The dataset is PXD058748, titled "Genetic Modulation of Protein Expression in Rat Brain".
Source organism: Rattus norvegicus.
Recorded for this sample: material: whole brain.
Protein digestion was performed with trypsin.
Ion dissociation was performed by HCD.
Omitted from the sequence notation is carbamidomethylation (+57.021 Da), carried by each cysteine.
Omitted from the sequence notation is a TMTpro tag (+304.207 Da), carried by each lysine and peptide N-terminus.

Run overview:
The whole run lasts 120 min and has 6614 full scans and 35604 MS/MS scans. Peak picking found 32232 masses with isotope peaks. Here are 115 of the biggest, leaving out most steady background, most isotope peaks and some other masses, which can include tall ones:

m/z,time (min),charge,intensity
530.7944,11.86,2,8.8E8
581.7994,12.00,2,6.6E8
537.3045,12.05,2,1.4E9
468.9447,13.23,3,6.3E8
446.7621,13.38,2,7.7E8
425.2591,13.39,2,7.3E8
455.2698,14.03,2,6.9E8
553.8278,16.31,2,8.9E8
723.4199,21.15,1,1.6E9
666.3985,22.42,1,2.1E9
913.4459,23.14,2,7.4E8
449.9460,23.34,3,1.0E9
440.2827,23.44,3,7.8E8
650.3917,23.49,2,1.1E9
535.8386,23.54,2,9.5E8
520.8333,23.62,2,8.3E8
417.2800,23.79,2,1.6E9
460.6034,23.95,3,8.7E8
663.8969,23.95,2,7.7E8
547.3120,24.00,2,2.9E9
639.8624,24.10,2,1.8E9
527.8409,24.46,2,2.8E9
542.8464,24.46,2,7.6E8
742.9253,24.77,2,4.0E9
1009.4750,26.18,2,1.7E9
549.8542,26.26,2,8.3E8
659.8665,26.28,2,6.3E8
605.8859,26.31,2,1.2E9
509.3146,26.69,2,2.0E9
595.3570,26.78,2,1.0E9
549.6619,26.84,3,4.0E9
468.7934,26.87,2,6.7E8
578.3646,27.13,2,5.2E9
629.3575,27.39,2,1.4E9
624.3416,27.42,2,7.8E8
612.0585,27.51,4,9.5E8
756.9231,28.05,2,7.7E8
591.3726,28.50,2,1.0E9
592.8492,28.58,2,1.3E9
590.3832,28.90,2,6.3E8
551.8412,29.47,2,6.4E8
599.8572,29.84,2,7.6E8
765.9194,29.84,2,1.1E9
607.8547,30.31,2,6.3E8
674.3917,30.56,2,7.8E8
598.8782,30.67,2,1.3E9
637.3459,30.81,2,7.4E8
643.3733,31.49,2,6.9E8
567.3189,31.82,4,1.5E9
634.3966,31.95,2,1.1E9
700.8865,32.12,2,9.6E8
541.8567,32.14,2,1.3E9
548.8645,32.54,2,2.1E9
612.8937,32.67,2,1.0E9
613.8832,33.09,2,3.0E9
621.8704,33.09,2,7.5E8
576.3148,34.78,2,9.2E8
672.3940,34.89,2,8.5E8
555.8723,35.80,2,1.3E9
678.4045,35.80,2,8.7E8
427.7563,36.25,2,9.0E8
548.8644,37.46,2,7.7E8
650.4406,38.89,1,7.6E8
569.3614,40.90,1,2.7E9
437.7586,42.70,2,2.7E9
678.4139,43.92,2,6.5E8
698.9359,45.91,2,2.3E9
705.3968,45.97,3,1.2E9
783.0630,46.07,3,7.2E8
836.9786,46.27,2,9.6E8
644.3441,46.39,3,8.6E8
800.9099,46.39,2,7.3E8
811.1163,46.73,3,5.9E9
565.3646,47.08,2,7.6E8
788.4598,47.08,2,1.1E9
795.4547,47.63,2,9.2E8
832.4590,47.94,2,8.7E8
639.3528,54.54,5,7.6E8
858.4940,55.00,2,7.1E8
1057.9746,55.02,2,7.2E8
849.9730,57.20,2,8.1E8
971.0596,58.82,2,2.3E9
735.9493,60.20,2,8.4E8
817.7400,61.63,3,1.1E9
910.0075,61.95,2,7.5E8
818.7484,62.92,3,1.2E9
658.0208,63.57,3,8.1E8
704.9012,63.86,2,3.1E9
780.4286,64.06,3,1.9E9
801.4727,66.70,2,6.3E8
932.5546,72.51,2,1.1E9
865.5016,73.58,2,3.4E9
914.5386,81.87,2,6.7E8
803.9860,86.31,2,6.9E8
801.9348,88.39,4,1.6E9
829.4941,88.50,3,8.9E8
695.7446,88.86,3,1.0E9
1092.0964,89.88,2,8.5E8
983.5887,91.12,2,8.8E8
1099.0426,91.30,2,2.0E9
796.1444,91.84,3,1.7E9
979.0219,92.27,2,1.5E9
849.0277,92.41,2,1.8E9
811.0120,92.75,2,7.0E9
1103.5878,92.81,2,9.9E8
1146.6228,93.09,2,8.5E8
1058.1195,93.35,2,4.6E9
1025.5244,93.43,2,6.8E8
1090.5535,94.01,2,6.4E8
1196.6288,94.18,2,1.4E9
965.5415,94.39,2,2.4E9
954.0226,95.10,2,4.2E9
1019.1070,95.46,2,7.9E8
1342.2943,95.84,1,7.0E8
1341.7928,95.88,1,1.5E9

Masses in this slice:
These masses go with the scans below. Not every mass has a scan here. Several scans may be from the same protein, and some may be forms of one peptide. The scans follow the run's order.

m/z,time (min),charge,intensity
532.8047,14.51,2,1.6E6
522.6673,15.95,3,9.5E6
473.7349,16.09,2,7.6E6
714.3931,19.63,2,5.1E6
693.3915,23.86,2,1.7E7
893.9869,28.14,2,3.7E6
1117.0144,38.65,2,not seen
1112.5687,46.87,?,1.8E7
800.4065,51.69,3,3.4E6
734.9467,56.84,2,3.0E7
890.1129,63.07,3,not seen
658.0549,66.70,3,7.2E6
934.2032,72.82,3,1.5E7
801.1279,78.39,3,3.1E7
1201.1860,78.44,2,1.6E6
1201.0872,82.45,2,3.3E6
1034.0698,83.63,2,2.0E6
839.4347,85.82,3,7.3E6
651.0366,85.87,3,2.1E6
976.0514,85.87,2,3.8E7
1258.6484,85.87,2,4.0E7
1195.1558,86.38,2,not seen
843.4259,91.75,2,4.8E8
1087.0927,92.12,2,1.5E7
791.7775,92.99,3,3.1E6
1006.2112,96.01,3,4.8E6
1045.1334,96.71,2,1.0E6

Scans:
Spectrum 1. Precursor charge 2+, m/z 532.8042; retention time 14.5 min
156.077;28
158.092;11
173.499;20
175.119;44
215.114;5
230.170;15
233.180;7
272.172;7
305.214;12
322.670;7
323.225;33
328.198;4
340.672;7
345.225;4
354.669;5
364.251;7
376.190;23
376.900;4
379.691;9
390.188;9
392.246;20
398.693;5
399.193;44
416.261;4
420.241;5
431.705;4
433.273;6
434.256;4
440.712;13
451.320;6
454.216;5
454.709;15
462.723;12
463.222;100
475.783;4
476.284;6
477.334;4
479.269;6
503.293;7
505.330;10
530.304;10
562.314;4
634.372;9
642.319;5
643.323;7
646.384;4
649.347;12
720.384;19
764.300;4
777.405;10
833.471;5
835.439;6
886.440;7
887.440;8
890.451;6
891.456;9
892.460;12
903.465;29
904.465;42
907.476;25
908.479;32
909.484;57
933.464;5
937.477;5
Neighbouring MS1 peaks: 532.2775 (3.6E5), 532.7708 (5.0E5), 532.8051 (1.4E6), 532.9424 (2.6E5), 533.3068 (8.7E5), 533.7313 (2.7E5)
Possible sequences:
1. QESALGR (90%)
From: A-kinase anchor protein 1, mitochondrial (Akap1, O88884)
Peak annotations: {"y1": 175.119, "b4": 720.384, "cleaved tag": 305.214, "b3": 649.347, "y1-17": 158.092, "y5": 503.293, "b1": 433.273, "y2-17": 215.114, "b5": 833.471, "y4": 416.261, "y3-17": 328.198, "b2": 562.314, "y3": 345.225}

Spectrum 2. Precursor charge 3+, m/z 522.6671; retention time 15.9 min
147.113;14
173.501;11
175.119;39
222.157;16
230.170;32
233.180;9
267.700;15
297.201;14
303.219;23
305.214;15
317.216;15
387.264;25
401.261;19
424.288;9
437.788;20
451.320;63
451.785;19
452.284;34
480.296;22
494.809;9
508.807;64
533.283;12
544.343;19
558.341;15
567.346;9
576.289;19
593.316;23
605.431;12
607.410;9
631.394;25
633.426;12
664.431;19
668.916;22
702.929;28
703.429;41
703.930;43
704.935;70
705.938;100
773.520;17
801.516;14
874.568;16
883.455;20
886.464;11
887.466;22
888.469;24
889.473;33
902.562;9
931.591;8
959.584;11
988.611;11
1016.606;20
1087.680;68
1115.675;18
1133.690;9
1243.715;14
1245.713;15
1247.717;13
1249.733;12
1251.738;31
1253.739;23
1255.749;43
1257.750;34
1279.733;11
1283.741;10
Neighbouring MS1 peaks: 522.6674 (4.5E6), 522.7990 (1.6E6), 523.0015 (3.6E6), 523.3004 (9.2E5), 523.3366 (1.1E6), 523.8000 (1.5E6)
Possible sequences:
1. AAVALAGTGVK (55%)
2. AAVALATGGVK (35%)
From: RCG53610 (rCG_53610, A6J9N9), if the peptide is right
Peak annotations under the best match: {"a10": 1087.680, "y1": 451.320, "b9": 1016.606, "b10": 1115.675, "a6": 773.520, "cleaved tag": 305.214, "b6": 801.516, "a9": 988.611, "b8": 959.584, "y3": 607.410, "y7-18": 931.591}

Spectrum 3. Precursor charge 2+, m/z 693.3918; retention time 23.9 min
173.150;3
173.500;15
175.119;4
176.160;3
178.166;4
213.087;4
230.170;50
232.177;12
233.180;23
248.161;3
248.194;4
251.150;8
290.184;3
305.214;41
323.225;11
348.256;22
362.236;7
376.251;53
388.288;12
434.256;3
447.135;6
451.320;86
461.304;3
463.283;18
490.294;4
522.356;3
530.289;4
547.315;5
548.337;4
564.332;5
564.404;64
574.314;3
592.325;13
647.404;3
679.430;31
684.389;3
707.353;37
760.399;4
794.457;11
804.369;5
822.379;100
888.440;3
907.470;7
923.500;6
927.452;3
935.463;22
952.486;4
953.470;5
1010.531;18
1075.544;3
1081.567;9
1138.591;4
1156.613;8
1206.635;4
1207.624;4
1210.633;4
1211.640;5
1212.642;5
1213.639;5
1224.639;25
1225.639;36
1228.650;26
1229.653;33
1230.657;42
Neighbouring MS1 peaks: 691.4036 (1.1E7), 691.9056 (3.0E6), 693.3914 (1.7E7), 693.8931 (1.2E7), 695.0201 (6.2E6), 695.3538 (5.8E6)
Possible sequences:
1. ASEDDIK (99%)
From: Cyclic AMP-dependent transcription factor ATF-2 (Atf2, Q00969)
Peak annotations: {"b5": 822.379, "y1": 451.320, "y2": 564.404, "b1": 376.251, "cleaved tag": 305.214, "b4": 707.353, "y3": 679.430, "b6": 935.463, "a1": 348.256, "y6": 1010.531, "b2": 463.283, "b3": 592.325, "y4": 794.457, "a6": 907.470, "internal SEDD": 447.135, "y5": 923.500, "a3": 564.332, "b5-18": 804.369, "precursor-18^2": 684.389, "b3-18": 574.314}

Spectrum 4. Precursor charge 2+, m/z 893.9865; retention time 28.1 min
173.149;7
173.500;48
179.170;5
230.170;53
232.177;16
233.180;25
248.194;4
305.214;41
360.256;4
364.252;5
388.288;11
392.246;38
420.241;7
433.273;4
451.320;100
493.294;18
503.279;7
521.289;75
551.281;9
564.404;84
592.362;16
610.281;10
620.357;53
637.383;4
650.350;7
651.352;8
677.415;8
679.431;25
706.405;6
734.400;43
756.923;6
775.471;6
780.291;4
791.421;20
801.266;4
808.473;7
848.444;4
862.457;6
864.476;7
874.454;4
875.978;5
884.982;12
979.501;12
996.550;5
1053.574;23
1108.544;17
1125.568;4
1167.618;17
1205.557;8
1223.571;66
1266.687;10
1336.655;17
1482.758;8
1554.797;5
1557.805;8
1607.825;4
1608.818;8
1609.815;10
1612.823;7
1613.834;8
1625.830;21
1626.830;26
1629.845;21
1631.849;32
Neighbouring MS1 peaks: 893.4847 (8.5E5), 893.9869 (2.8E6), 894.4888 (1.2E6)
Possible sequences:
1. SEVNGTSEDIK (99%)
From: Luc7-like protein (Luc7l3, D3ZFB2)
Peak annotations: {"y1": 451.320, "y2": 564.404, "b2": 521.289, "b9": 1223.571, "b3": 620.357, "b4": 734.400, "cleaved tag": 305.214, "b1": 392.246, "y3": 679.431, "y7": 1053.574, "b5": 791.421, "a2": 493.294, "y8": 1167.618, "b10": 1336.655, "b8": 1108.544, "a3": 592.362, "precursor-18^2": 884.982, "b7": 979.501, "y9": 1266.687, "b9-18": 1205.557, "y4": 808.473, "b2-18": 503.279, "a4": 706.405, "a1": 364.252, "y6": 996.550, "b6-18": 874.454}

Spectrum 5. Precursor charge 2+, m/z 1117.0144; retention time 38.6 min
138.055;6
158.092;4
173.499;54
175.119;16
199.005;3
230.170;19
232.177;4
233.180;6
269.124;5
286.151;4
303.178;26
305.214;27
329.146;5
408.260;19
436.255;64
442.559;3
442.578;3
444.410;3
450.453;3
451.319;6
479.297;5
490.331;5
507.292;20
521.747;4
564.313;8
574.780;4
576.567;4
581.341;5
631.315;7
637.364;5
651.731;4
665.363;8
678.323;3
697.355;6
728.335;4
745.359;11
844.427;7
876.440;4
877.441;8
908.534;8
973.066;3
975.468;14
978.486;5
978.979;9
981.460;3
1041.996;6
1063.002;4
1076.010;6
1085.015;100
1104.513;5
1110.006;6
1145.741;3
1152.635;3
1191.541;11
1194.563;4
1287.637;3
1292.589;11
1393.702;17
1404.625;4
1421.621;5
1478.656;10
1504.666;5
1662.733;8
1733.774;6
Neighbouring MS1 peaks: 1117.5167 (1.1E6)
Possible sequences:
1. MAGTM[+15.9949]ETSEMVNGAAEQR (99%)
From: Spectrin beta chain (Sptbn1, A6JQC5)
Peak annotations: {"precursor-64^2": 1085.015, "b1": 436.255, "cleaved tag": 305.214, "y2": 303.178, "b2": 507.292, "a1": 408.260, "y1": 175.119, "y9": 975.468, "y11": 1191.541, "y7": 745.359, "y12": 1292.589, "b4": 665.363, "y16-64": 1662.733, "b6-64": 877.441, "b3": 564.313, "y6": 631.315, "y8": 844.427, "y17-64": 1733.774, "b7-64": 978.486, "a2": 479.297, "y14-64": 1504.666, "y10": 1104.513, "a4": 637.364, "y13": 1421.621, "internal AEQ": 329.146, "y1-17": 158.092, "b9-64": 1194.563, "y7-17": 728.335, "y2-17": 286.151}

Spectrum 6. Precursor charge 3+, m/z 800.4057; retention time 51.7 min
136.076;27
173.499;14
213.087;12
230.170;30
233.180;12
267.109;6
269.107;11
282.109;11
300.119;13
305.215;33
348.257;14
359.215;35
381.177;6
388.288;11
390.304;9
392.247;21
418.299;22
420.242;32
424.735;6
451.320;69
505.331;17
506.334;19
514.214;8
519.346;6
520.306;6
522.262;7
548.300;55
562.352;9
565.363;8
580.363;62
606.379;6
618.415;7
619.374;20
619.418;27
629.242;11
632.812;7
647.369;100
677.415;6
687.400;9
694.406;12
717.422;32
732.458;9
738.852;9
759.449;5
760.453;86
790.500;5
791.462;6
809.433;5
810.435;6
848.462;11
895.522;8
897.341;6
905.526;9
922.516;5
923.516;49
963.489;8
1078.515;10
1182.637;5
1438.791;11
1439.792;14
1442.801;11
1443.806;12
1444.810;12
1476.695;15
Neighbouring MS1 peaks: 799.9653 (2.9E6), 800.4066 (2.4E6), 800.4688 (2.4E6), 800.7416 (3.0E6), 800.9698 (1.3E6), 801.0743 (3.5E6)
Possible sequences:
1. DQVIYPDSVDDMHEK (99%)
From: ATP-binding cassette sub-family D member 2 (Abcd2, Q9QY44)
Peak annotations: {"b3": 647.369, "b4": 760.453, "y1": 451.320, "y2": 580.363, "b2": 548.300, "b5": 923.516, "y3^2": 359.215, "cleaved tag": 305.215, "y3": 717.422, "b1": 420.242, "imm(Y)": 136.076, "a1": 392.247, "a3": 619.374, "y10": 1476.695, "internal PDS": 300.119, "internal PD": 213.087, "internal PDSVDD": 629.242, "internal MH": 269.107, "internal PDS-18": 282.109, "y4": 848.462, "y6": 1078.515, "y2-18": 562.352, "y10^2": 738.852, "a4": 732.458, "y5": 963.489, "a5": 895.522, "internal PDSVD": 514.214, "y8^2": 632.812, "internal HE": 267.109, "y4^2": 424.735, "a2": 520.306}

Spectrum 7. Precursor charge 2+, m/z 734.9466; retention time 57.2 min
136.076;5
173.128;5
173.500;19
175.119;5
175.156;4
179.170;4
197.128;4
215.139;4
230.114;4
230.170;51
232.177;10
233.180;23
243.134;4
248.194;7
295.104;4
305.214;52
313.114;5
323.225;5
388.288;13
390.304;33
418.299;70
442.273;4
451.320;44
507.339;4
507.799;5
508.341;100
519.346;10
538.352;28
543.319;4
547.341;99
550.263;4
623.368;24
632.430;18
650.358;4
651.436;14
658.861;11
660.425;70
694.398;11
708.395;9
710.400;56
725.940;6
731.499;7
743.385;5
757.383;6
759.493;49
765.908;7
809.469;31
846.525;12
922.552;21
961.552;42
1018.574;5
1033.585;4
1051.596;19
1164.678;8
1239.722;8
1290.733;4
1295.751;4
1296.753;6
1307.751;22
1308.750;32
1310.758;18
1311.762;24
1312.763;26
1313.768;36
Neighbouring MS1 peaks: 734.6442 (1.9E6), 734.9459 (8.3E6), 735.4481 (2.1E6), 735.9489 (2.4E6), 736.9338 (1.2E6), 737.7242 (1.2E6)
Possible sequences:
1. LEIVSDGK (99%)
From: Glutamate receptor 1 (Gria1, P19490)
Peak annotations: {"y2": 508.341, "b2": 547.341, "b3": 660.425, "b1": 418.299, "y4": 710.400, "cleaved tag": 305.214, "b4": 759.493, "y1": 451.320, "b6": 961.552, "a1": 390.304, "y5": 809.469, "y3": 623.368, "y6": 922.552, "y7": 1051.596, "a3": 632.430, "b5": 846.525, "a2": 519.346, "a4": 731.499, "precursor-18^2": 725.940, "b7": 1018.574, "internal EI-28": 215.139, "y7-18": 1033.585, "internal EI": 243.134}

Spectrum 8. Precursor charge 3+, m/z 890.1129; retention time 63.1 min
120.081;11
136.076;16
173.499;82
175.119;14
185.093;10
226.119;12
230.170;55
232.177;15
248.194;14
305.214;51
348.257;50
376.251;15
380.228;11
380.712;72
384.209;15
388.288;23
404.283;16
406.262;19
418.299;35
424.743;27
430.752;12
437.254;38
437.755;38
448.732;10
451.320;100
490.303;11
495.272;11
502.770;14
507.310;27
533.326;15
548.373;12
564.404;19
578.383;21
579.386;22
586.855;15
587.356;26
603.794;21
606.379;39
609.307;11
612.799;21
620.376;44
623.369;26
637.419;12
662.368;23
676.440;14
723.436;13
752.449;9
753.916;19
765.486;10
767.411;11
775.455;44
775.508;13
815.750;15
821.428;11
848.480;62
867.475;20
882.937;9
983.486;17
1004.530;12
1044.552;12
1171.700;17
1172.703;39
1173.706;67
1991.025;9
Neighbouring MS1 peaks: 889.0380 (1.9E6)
Possible sequences:
1. ALMM[+15.9949]ESGTTMVGYQPQGDK (90%)
From: Glutamate decarboxylase 1 (Gad1, P18088)
Peak annotations: {"y1": 451.320, "y5": 848.480, "cleaved tag": 305.214, "a1": 348.257, "b3": 620.376, "y5^2": 424.743, "y3": 623.369, "b6": 983.486, "imm(Y)": 136.076, "b1": 376.251, "b4": 767.411}

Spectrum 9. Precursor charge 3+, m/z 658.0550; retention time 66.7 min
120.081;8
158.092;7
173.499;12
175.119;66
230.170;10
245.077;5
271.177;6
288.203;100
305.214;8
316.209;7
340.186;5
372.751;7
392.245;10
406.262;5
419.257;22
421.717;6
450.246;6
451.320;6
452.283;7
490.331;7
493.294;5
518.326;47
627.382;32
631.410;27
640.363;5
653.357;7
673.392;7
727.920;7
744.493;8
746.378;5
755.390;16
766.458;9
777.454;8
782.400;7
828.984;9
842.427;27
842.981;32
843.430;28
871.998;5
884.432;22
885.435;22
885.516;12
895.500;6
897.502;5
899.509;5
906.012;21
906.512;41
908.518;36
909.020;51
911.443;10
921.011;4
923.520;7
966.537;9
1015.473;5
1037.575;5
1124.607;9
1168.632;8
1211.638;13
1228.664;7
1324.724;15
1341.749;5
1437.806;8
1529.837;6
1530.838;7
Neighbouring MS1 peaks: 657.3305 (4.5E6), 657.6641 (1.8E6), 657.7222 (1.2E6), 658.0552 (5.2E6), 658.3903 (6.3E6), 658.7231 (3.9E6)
Possible sequences:
1. NVILSSAAERPLEIR (99%)
From: Ribonuclease P/MRP subunit p30 (Rpp30, A0A8I6AG83)
Peak annotations: {"y2": 288.203, "y1": 175.119, "b2": 518.326, "y5": 627.382, "b13^2": 842.981, "b3": 631.410, "b1": 419.257, "y12-17": 1324.724, "y11-17": 1211.638, "y6^2": 392.245, "y6-17": 766.458, "y8-17": 966.537, "y10-17": 1124.607, "b4": 744.493, "y13-17": 1437.806, "cleaved tag": 305.214, "y14^2": 777.454, "y1-17": 158.092, "a2": 490.331, "y13^2": 727.920, "b10^2": 673.392, "y11": 1228.664, "y2-17": 271.177, "y7-17": 895.500, "y9-17": 1037.575, "y12": 1341.749, "internal PLE": 340.186}

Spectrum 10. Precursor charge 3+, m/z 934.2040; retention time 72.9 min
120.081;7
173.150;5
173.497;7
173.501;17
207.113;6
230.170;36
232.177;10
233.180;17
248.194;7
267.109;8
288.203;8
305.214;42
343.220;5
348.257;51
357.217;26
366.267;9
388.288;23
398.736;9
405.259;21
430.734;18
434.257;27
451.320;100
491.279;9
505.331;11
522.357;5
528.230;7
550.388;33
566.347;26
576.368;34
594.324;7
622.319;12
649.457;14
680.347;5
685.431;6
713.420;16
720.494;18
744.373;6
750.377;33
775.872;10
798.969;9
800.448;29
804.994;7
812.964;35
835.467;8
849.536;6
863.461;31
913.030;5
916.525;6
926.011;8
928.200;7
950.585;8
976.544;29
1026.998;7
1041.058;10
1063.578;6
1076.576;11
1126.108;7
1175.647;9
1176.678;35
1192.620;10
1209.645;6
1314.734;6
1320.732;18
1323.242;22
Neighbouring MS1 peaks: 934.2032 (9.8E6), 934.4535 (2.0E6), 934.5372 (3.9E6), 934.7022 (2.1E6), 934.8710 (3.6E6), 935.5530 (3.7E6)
Possible sequences:
1. EGMQLISEKPETEAVVK (99%)
From: Spectrin beta chain (Sptbn1, A6JQC5)
Peak annotations: {"y1": 451.320, "cleaved tag": 305.214, "y8": 1176.678, "b9^2": 812.964, "b4": 750.377, "y2": 550.388, "b5": 863.461, "b6": 976.544, "b1": 434.257, "y4": 720.494, "y3": 649.457, "b3": 622.319, "b14^2": 1076.576, "b8": 1192.620, "b13^2": 1041.058, "b2": 491.279, "b16^2": 1175.647, "a5": 835.467, "y6": 950.585, "b11^2": 926.011, "y9^2": 804.994, "b15^2": 1126.108, "precursor-18^3": 928.200, "a3": 594.324, "internal PETEA": 528.230, "b7": 1063.578, "y5": 849.536, "y11^2": 913.030}

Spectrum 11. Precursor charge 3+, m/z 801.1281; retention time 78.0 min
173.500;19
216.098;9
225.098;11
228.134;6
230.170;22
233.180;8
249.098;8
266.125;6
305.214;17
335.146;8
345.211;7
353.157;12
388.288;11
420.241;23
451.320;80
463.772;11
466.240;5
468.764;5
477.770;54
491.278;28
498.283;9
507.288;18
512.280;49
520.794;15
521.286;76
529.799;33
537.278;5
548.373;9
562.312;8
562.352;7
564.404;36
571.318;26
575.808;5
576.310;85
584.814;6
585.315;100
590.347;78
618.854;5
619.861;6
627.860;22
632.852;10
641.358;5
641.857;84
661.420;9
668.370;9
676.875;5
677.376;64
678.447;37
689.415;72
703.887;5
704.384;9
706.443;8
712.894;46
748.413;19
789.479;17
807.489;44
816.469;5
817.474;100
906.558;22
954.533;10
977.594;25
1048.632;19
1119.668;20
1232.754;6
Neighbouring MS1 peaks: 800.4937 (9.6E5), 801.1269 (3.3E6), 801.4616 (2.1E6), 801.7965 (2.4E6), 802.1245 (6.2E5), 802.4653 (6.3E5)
Possible sequences:
1. DAVVQHSQLAAAVENLK (99%)
From: Exocyst complex component 3 (Exoc3, Q62825)
Peak annotations: {"b8^2": 585.315, "b5": 817.474, "b8-18^2": 576.310, "b9^2": 641.857, "y1": 451.320, "b3": 590.347, "b7^2": 521.286, "b4": 689.415, "b10^2": 677.376, "b6^2": 477.770, "b7-18^2": 512.280, "b11^2": 712.894, "y4": 807.489, "y3": 678.447, "y2": 564.404, "b2": 491.278, "y6": 977.594, "b1": 420.241, "y5": 906.558, "y8": 1119.668, "b12^2": 748.413, "y7": 1048.632, "cleaved tag": 305.214, "y4-18": 789.479, "internal QHS": 353.157, "internal HS": 225.098, "b6": 954.533, "b9-18^2": 632.852, "y3-17": 661.420, "b10-18^2": 668.370, "internal SQ": 216.098, "b11-17^2": 704.384, "internal QHS-18": 335.146, "a3": 562.352, "y9": 1232.754, "internal QH": 266.125, "internal VQ": 228.134, "internal HSQL": 466.240, "b11-18^2": 703.887, "b6-18^2": 468.764}

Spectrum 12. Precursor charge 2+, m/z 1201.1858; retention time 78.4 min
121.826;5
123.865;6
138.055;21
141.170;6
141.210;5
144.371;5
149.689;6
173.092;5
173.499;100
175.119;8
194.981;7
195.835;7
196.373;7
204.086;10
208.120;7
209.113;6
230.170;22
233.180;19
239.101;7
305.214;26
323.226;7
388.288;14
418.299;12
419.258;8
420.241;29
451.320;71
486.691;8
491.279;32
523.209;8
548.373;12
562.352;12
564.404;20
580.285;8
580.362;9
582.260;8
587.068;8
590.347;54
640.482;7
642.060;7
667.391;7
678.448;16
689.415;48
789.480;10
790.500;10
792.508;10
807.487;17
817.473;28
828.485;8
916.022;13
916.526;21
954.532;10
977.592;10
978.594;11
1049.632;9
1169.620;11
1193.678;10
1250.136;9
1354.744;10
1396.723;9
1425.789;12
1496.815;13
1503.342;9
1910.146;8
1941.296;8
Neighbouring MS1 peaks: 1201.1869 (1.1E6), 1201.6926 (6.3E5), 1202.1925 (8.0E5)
The same neutral mass as scan 11, at another charge and at about the same time. The peaks in common include that scan's b4, b5, b6, y1, y2, y3, y4 and y6.
Possible sequences:
1. DAVVQHSQLAAAVENLK (99%)
From: Exocyst complex component 3 (Exoc3, Q62825)
Peak annotations: {"y1": 451.320, "b3": 590.347, "b4": 689.415, "b2": 491.279, "b1": 420.241, "b5": 817.473, "cleaved tag": 305.214, "y2": 564.404, "y4": 807.487, "y3": 678.448, "a3": 562.352, "y6+i": 978.594, "b8": 1169.620, "b6": 954.532, "y4-18": 789.480, "y6": 977.592}

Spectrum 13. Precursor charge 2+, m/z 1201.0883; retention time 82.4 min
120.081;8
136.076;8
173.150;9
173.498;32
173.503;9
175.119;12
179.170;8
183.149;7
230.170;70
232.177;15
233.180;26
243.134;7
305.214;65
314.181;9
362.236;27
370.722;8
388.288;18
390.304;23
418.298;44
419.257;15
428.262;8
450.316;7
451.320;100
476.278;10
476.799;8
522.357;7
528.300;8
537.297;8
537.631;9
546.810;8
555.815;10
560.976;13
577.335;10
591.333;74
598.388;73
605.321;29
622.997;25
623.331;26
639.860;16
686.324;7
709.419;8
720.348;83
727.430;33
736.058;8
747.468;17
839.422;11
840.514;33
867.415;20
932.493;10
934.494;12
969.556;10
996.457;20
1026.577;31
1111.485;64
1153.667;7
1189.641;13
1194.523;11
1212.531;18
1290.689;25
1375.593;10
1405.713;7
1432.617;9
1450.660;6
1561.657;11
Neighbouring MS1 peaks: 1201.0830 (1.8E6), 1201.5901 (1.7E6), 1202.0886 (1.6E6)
Possible sequences:
1. GGGEDFEDTYGELEFK (99%)
From: Sodium/calcium exchanger 3 (Slc8a3, P70549)
Peak annotations: {"y1": 451.320, "b5": 720.348, "y2": 598.388, "cleaved tag": 305.214, "b8": 1111.485, "y4": 840.514, "y3": 727.430, "y6": 1026.577, "b4": 605.321, "b1": 362.236, "y8": 1290.689, "b6": 867.415, "b7": 996.457, "b9": 1212.531, "b2": 419.257, "y7": 1189.641, "b9-18": 1194.523, "a6": 839.422, "b12": 1561.657, "b10": 1375.593, "y5": 969.556, "b3": 476.278, "b11": 1432.617, "imm(Y)": 136.076, "y3-18": 709.419, "imm(F)": 120.081, "y9": 1405.713, "internal EL": 243.134}

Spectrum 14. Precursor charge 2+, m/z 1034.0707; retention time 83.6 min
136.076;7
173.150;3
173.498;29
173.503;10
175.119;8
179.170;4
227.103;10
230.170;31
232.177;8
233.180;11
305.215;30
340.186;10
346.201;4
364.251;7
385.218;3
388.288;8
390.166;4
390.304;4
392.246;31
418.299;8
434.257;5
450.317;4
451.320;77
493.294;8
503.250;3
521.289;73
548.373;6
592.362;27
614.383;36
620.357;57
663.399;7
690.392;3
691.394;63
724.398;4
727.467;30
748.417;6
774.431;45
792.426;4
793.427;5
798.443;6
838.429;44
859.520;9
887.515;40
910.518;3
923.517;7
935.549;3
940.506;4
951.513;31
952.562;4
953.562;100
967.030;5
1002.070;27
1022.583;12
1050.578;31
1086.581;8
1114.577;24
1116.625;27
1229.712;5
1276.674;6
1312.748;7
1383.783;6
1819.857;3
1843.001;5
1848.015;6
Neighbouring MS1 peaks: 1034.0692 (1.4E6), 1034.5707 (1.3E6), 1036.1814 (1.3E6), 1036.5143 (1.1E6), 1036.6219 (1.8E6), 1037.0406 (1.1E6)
Possible sequences:
1. SEVAM[+15.9949]LYPELYK (99%)
From: Phospholipid-transporting ATPase (Atp9a, A0A8I6GI47)
Peak annotations: {"y5": 953.562, "y1": 451.320, "b2": 521.289, "b4": 691.394, "b3": 620.357, "b5-64": 774.431, "b5": 838.429, "b6-64": 887.515, "y2": 614.383, "b7-64": 1050.578, "b1": 392.246, "b6": 951.513, "cleaved tag": 305.215, "y3": 727.467, "precursor-64^2": 1002.070, "a3": 592.362, "y6": 1116.625, "b7": 1114.577, "internal PE": 227.103, "internal PEL": 340.186, "a7": 1086.581, "a2": 493.294, "y8-64": 1312.748, "imm(Y)": 136.076, "a1": 364.251, "a4": 663.399, "a6": 923.517, "y9-64": 1383.783, "b9-64": 1276.674, "y7": 1229.712, "y9^2": 724.398, "internal YPE": 390.166, "y5-18": 935.549, "internal LYPE": 503.250}

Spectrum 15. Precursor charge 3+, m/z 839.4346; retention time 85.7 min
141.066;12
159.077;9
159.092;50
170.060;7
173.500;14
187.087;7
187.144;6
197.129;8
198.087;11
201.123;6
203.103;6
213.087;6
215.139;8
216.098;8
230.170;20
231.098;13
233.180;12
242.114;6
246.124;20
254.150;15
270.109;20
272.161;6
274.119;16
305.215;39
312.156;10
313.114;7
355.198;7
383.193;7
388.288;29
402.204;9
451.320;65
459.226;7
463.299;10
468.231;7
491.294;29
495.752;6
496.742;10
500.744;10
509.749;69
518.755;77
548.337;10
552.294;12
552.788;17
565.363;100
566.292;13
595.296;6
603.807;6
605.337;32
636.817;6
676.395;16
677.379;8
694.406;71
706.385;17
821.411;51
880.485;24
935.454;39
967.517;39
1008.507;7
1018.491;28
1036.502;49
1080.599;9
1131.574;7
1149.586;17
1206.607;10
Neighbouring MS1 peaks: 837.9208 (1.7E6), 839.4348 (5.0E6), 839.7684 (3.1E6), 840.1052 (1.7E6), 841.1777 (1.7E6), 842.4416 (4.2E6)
Possible sequences:
1. WNTDNTLGTEISWENK (99%)
From: Non-selective voltage-gated ion channel VDAC3 (Vdac3, Q9R1Z0)
Peak annotations: {"y2": 565.363, "y3": 694.406, "y1": 451.320, "b4": 821.411, "imm(W)": 159.092, "b6": 1036.502, "b5": 935.454, "y5": 967.517, "cleaved tag": 305.215, "b2": 605.337, "b1": 491.294, "b6-18": 1018.491, "y4": 880.485, "internal SW-28": 246.124, "b3": 706.385, "b7": 1149.586, "y3-18": 676.395, "internal SW": 274.119, "internal TLG-18": 254.150, "internal TE": 231.098, "internal GT-18": 141.066, "internal NT-18": 198.087, "y2-17": 548.337, "a1": 463.299, "b8": 1206.607, "internal GT": 159.077, "y6": 1080.599, "internal NT": 216.098, "y3-17": 677.379, "internal TL": 215.139, "internal TL-18": 197.129, "a6": 1008.507, "b7-18": 1131.574, "internal TE-18": 213.087, "internal TLG": 272.161, "internal TL-28": 187.144, "internal TE-28": 203.103, "internal IS": 201.123}

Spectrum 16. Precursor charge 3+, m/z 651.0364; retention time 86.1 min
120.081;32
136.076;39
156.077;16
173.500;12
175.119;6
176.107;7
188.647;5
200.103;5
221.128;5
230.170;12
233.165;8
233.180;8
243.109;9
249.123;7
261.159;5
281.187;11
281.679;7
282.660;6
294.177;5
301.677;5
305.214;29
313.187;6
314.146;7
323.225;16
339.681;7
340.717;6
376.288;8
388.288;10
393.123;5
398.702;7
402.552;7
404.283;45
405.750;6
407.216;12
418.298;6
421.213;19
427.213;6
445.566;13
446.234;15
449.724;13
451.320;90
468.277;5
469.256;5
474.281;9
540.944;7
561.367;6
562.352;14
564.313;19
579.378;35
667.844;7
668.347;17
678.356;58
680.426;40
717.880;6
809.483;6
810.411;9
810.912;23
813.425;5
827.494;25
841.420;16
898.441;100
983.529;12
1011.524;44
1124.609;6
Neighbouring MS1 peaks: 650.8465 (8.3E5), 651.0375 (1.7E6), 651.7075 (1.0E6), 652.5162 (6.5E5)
Possible sequences:
1. VCNYGLIFTQK (99%)
From: Non-selective voltage-gated ion channel VDAC3 (Vdac3, Q9R1Z0)
Peak annotations: {"b5": 898.441, "y1": 451.320, "b3": 678.356, "b1": 404.283, "b6": 1011.524, "y3": 680.426, "imm(Y)": 136.076, "y2": 579.378, "imm(F)": 120.081, "cleaved tag": 305.214, "y4": 827.494, "b2": 564.313, "b4": 841.420, "y2-17": 562.352, "a6": 983.529, "a1": 376.288, "internal IF-28": 233.165, "internal FT": 249.123, "y2-17^2": 281.679, "y4-18": 809.483, "y2-18": 561.367, "y3^2": 340.717, "b7": 1124.609, "a4": 813.425, "internal FT-28": 221.128, "internal IF": 261.159}

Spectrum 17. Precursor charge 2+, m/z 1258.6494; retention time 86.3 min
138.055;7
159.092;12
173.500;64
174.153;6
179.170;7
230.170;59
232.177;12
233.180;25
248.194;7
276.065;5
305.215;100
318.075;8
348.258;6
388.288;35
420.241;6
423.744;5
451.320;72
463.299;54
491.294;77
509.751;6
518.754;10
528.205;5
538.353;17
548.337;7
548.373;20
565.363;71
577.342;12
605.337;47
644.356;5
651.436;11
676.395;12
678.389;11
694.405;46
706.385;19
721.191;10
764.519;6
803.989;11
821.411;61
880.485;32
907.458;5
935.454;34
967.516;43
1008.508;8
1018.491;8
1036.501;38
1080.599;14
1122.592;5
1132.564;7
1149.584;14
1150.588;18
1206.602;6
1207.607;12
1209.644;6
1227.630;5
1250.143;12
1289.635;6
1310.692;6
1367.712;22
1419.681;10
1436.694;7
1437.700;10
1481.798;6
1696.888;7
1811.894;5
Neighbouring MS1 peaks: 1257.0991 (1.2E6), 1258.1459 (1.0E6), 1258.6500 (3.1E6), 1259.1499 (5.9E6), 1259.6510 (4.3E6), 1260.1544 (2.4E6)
The same neutral mass as scan 15, in a different charge state. The peaks in common include that scan's b7, b8, y1, y2, y3, y4, y5 and y6.
Possible sequences:
1. WNTDNTLGTEISWENK (99%)
From: Non-selective voltage-gated ion channel VDAC3 (Vdac3, Q9R1Z0)
Peak annotations: {"cleaved tag": 305.215, "b1": 491.294, "y1": 451.320, "y2": 565.363, "b4": 821.411, "a1": 463.299, "b2": 605.337, "y3": 694.405, "y5": 967.516, "b6": 1036.501, "b5": 935.454, "y4": 880.485, "y9": 1367.712, "b3": 706.385, "b7+i": 1150.588, "b7": 1149.584, "y6": 1080.599, "imm(W)": 159.092, "precursor-17^2": 1250.143, "a2": 577.342, "y3-18": 676.395, "a3": 678.389, "b10-17": 1419.681, "b10+i": 1437.700, "a6": 1008.508, "b6-18": 1018.491, "b7-17": 1132.564, "b10": 1436.694, "y2-17": 548.337, "y8": 1310.692, "b8": 1206.602, "y7": 1209.644, "b9-18": 1289.635, "a5": 907.458}

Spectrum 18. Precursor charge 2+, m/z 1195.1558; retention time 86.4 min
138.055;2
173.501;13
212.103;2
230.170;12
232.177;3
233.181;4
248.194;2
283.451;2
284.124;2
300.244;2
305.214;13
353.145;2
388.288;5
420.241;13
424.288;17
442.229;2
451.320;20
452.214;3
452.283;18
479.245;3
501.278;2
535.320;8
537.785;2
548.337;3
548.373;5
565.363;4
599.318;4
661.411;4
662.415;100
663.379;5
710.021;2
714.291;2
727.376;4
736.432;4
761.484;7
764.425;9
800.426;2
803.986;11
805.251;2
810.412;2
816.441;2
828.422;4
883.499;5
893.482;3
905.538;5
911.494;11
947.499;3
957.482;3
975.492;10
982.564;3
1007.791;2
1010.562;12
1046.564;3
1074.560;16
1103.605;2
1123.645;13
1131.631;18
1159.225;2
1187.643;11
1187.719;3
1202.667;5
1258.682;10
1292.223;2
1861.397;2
Possible sequences:
1. FM[+15.9949]QTFVLAPEGSVPNK (99%)
From: G3BP stress granule assembly factor 2 (G3bp2, A0ABK0L449)
Peak annotations: {"y3": 662.415, "y1": 451.320, "y8": 1131.631, "b1": 452.283, "a1": 424.288, "b6": 1074.560, "b7-64": 1123.645, "cleaved tag": 305.214, "b6-64": 1010.562, "b7": 1187.643, "b5-64": 911.494, "b5": 975.492, "b8": 1258.682, "b4-64": 764.425, "b2-64": 535.320, "y4": 761.484, "y6": 905.538, "y9": 1202.667, "b3-64": 663.379, "b3": 727.376, "b2": 599.318, "b4": 828.422, "y2": 565.363, "a5": 947.499, "y2-17": 548.337, "a6": 1046.564, "b5-18": 957.482, "internal PEG": 284.124, "b4-18": 810.412, "a4": 800.426, "internal PN": 212.103}

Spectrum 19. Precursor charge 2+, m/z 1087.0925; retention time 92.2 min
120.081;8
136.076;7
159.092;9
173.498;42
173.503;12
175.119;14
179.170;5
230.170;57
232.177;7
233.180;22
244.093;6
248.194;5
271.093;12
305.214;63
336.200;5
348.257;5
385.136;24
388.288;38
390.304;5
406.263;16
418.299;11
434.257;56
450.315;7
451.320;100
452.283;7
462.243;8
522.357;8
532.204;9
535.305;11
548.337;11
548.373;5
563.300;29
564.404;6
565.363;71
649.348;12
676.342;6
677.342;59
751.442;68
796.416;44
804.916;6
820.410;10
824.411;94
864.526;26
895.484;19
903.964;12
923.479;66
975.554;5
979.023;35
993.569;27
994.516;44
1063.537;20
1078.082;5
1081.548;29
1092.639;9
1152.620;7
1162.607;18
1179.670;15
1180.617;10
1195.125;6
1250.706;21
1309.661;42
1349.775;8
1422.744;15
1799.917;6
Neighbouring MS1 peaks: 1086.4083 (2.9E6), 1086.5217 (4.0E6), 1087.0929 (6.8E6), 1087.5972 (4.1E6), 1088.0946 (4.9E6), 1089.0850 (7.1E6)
Possible sequences:
1. EENFVASVELWNK (99%)
From: MAP kinase-activating death domain protein (Madd, A0A0G2KA27)
Peak annotations: {"y1": 451.320, "b4": 824.411, "y2": 565.363, "y3": 751.442, "b5": 923.479, "cleaved tag": 305.214, "b3": 677.342, "b1": 434.257, "a4": 796.416, "b6": 994.516, "b9": 1309.661, "b7": 1081.548, "b2": 563.300, "y5": 993.569, "y4": 864.526, "y8": 1250.706, "b7-18": 1063.537, "a5": 895.484, "b8-18": 1162.607, "a1": 406.263, "b10": 1422.744, "y7": 1179.670, "a3": 649.348, "a2": 535.305, "y2-17": 548.337, "b8": 1180.617, "imm(W)": 159.092, "y6": 1092.639, "imm(F)": 120.081, "y9": 1349.775, "a8": 1152.620, "internal EN": 244.093, "precursor-18^2": 1078.082, "y5-18": 975.554}

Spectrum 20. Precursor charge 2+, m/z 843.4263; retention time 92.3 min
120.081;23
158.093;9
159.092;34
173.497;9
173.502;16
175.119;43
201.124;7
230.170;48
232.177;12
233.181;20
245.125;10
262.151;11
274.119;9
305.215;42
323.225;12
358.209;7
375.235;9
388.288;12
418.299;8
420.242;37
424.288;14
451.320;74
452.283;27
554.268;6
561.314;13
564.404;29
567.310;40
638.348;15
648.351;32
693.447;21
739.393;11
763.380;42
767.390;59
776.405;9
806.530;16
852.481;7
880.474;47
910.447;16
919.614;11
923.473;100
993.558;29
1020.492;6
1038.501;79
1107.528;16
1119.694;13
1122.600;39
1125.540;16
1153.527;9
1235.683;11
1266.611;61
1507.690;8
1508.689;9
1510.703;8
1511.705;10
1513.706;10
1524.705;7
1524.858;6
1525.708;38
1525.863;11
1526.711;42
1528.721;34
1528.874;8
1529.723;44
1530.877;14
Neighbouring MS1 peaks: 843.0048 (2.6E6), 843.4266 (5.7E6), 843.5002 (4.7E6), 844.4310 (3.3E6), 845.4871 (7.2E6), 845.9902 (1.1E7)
Possible sequences:
1. DLDDFQSWLSR (99%)
From: Spectrin beta chain (Sptbn1, A6JQC5)
Peak annotations: {"y7": 923.473, "b6": 1038.501, "y10": 1266.611, "y1": 175.119, "b4": 763.380, "cleaved tag": 305.215, "b1": 420.242, "imm(W)": 159.092, "b3": 648.351, "imm(F)": 120.081, "b7-18": 1107.528, "b5": 910.447, "b7": 1125.540, "y4": 561.314, "y2": 262.151, "y2-17": 245.125, "y1-17": 158.093, "y6": 776.405, "y3": 375.235, "y9": 1153.527, "y3-17": 358.209, "b6-18": 1020.492}
Probable second peptide in the scan: FDAELLEIK/2 at m/z 843.50, with y1 451.320, y2 564.404, b2 567.310, b3 638.348, y3 693.447, b4 767.390, y4 806.530, b5 880.474, y5 919.614, b6 993.558, y7 1119.694, b7 1122.600, b8 1235.683

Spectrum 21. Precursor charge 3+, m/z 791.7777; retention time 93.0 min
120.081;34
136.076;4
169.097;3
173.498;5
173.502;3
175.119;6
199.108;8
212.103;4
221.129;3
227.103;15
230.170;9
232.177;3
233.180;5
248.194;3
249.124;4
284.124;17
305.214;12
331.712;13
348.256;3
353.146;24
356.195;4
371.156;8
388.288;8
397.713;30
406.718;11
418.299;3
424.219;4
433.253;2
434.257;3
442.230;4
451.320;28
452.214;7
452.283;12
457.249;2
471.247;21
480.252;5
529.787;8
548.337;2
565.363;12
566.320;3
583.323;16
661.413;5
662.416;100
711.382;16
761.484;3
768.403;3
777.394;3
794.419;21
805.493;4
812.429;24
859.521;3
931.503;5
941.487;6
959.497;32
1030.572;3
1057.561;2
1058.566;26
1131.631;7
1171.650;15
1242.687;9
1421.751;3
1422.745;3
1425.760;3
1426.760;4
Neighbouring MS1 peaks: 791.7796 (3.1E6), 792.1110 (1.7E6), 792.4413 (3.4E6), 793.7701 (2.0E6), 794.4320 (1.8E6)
Relative to scan 18, the neutral mass is about 15.99 Da lighter. Recurring here: that scan's b1, y1, y2, y3, y4 and y8. Shifted by that mass: scan 18's b2 to 583.323, b3 to 711.382, b4 to 812.429, b5 to 959.497, b6 to 1058.566.
Possible sequences:
1. FMQTFVLAPEGSVPNK (99%)
From: G3BP stress granule assembly factor 2 (G3bp2, A0ABK0L449)
Peak annotations: {"y3": 662.416, "imm(F)": 120.081, "b5": 959.497, "y1": 451.320, "b6": 1058.566, "b4": 812.429, "b4-18": 794.419, "internal PEG": 284.124, "b2": 583.323, "b3": 711.382, "internal PE": 227.103, "b7": 1171.650, "y3^2": 331.712, "cleaved tag": 305.214, "y2": 565.363, "b1": 452.283, "b8": 1242.687, "internal PE-28": 199.108, "internal PEGS": 371.156, "y8": 1131.631, "b5-18": 941.487, "a5": 931.503, "internal TF": 249.124, "internal PN": 212.103, "a6": 1030.572, "internal AP": 169.097, "internal TF-28": 221.129, "y4": 761.484, "y8^2": 566.320, "y2-17": 548.337}

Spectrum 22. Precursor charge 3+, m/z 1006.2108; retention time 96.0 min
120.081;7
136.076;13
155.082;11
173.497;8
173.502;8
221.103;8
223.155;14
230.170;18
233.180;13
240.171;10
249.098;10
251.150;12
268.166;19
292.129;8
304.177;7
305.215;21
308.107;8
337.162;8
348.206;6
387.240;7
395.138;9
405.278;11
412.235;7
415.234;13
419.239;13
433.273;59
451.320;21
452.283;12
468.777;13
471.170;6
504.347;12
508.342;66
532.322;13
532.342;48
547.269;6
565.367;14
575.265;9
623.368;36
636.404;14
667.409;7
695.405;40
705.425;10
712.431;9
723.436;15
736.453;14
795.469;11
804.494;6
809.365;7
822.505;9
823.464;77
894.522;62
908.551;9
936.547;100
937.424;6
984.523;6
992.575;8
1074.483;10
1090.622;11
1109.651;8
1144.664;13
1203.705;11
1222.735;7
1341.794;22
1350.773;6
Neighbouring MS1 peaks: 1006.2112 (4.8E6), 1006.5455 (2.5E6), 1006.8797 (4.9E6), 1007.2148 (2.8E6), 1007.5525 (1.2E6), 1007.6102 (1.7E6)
Possible sequences:
1. QVYQLPGLFCYAQHIASIDGK (99%)
From: Mitochondrial carrier 2 (Mtch2, A0A8I6AK45)
Peak annotations: {"b5": 936.547, "b4": 823.464, "y2": 508.342, "y6": 894.522, "b1": 433.273, "b2": 532.342, "b3": 695.405, "y3": 623.368, "cleaved tag": 305.215, "y1": 451.320, "internal LPG": 268.166, "internal HI-28": 223.155, "y4": 736.453, "internal PGLF": 415.234, "imm(Y)": 136.076, "y8": 1144.664, "internal HI": 251.150, "a2": 504.347, "b7": 1090.622, "a4": 795.469, "a1": 405.278, "internal PG": 155.082, "b8": 1203.705, "internal CYA": 395.138, "internal PGLFC": 575.265, "a5": 908.551, "internal FC": 308.107, "internal YQ": 292.129, "internal AQH": 337.162, "imm(F)": 120.081, "a3": 667.409, "internal FCY": 471.170, "b9": 1350.773}

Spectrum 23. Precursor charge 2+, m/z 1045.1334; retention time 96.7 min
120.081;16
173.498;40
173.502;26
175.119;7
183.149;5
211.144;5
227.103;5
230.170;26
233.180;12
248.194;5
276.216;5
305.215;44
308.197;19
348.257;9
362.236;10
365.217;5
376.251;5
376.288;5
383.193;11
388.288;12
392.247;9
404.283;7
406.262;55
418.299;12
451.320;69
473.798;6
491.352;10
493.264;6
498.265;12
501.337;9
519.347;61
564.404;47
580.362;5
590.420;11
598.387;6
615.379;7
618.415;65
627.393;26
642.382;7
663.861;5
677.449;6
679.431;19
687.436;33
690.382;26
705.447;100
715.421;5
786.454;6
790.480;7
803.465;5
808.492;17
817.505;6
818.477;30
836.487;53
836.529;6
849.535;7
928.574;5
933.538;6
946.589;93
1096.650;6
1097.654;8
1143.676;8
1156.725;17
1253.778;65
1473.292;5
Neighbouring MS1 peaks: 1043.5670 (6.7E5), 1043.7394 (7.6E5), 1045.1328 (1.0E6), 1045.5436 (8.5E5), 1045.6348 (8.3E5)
Possible sequences:
1. TLVSMPPLPGLDLK (99%)
From: Regulatory factor X5 (Rfx5, A0ABK0L0N8)
Peak annotations: {"b4": 705.447, "y6": 946.589, "y1": 451.320, "b3": 618.415, "y9": 1253.778, "b2": 519.347, "b1": 406.262, "b5": 836.487, "y2": 564.404, "cleaved tag": 305.215, "b4-18": 687.436, "b5-18": 818.477, "y9^2": 627.393, "internal PPL": 308.197, "y3": 679.431, "y8": 1156.725, "a5": 808.492, "internal PGLD": 383.193, "a3": 590.420, "a2": 491.352, "b2-18": 501.337, "b8": 1143.676, "y5": 849.535, "a4": 677.449, "b6": 933.538, "internal PL-28": 183.149, "internal PLPG": 365.217, "y6-18": 928.574, "internal PL": 211.144}

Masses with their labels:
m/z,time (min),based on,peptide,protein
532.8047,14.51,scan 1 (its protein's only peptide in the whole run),QESALGR,Akap1 (rests on one peptide)
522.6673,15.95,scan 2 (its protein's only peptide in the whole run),AAVALAGTGVK (uncertain),"RCG53610 (A6J9N9), if the peptide is right (rests on one peptide)"
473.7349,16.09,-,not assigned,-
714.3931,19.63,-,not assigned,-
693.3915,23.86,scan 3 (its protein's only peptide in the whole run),ASEDDIK,Atf2 (rests on one peptide)
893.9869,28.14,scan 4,SEVNGTSEDIK,Luc7l3
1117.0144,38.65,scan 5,MAGTM[+15.9949]ETSEMVNGAAEQR,Sptbn1
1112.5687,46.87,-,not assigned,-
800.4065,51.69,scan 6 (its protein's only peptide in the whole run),DQVIYPDSVDDMHEK,Abcd2 (rests on one peptide)
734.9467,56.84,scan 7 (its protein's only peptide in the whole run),LEIVSDGK,Gria1 (rests on one peptide)
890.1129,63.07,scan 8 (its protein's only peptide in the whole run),ALMM[+15.9949]ESGTTMVGYQPQGDK,Gad1 (rests on one peptide)
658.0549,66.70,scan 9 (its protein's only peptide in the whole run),NVILSSAAERPLEIR,Rpp30 (rests on one peptide)
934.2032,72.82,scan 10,EGMQLISEKPETEAVVK,Sptbn1
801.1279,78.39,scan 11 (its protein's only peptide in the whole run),DAVVQHSQLAAAVENLK,Exoc3 (rests on one peptide)
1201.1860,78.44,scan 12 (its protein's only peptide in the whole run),DAVVQHSQLAAAVENLK,Exoc3 (rests on one peptide)
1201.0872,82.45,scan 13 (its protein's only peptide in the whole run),GGGEDFEDTYGELEFK,Slc8a3 (rests on one peptide)
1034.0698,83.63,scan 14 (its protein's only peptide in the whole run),SEVAM[+15.9949]LYPELYK,Atp9a (rests on one peptide)
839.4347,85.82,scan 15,WNTDNTLGTEISWENK,Vdac3
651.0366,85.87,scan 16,VCNYGLIFTQK,Vdac3
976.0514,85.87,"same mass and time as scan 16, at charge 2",VCNYGLIFTQK,Vdac3
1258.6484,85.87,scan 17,WNTDNTLGTEISWENK,Vdac3
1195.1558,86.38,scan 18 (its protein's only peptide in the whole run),FM[+15.9949]QTFVLAPEGSVPNK,G3bp2 (rests on one peptide)
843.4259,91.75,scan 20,DLDDFQSWLSR,Sptbn1
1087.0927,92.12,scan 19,EENFVASVELWNK,Madd
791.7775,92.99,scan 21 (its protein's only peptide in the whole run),FMQTFVLAPEGSVPNK,G3bp2 (rests on one peptide)
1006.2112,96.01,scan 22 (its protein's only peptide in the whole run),QVYQLPGLFCYAQHIASIDGK,Mtch2 (rests on one peptide)
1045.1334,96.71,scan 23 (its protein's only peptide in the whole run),TLVSMPPLPGLDLK,Rfx5 (rests on one peptide)

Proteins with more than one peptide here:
- Scans 5, 10 and 20: 3 peptides of Spectrin beta chain (Sptbn1, A6JQC5). These scans cover residues 1070-1080, 1336-1352 and 2140-2157 of its 2363 residues.
- Scans 15, 16 and 17: 2 peptides of Non-selective voltage-gated ion channel VDAC3 (Vdac3, Q9R1Z0). These scans cover residues 64-90 of its 283 residues.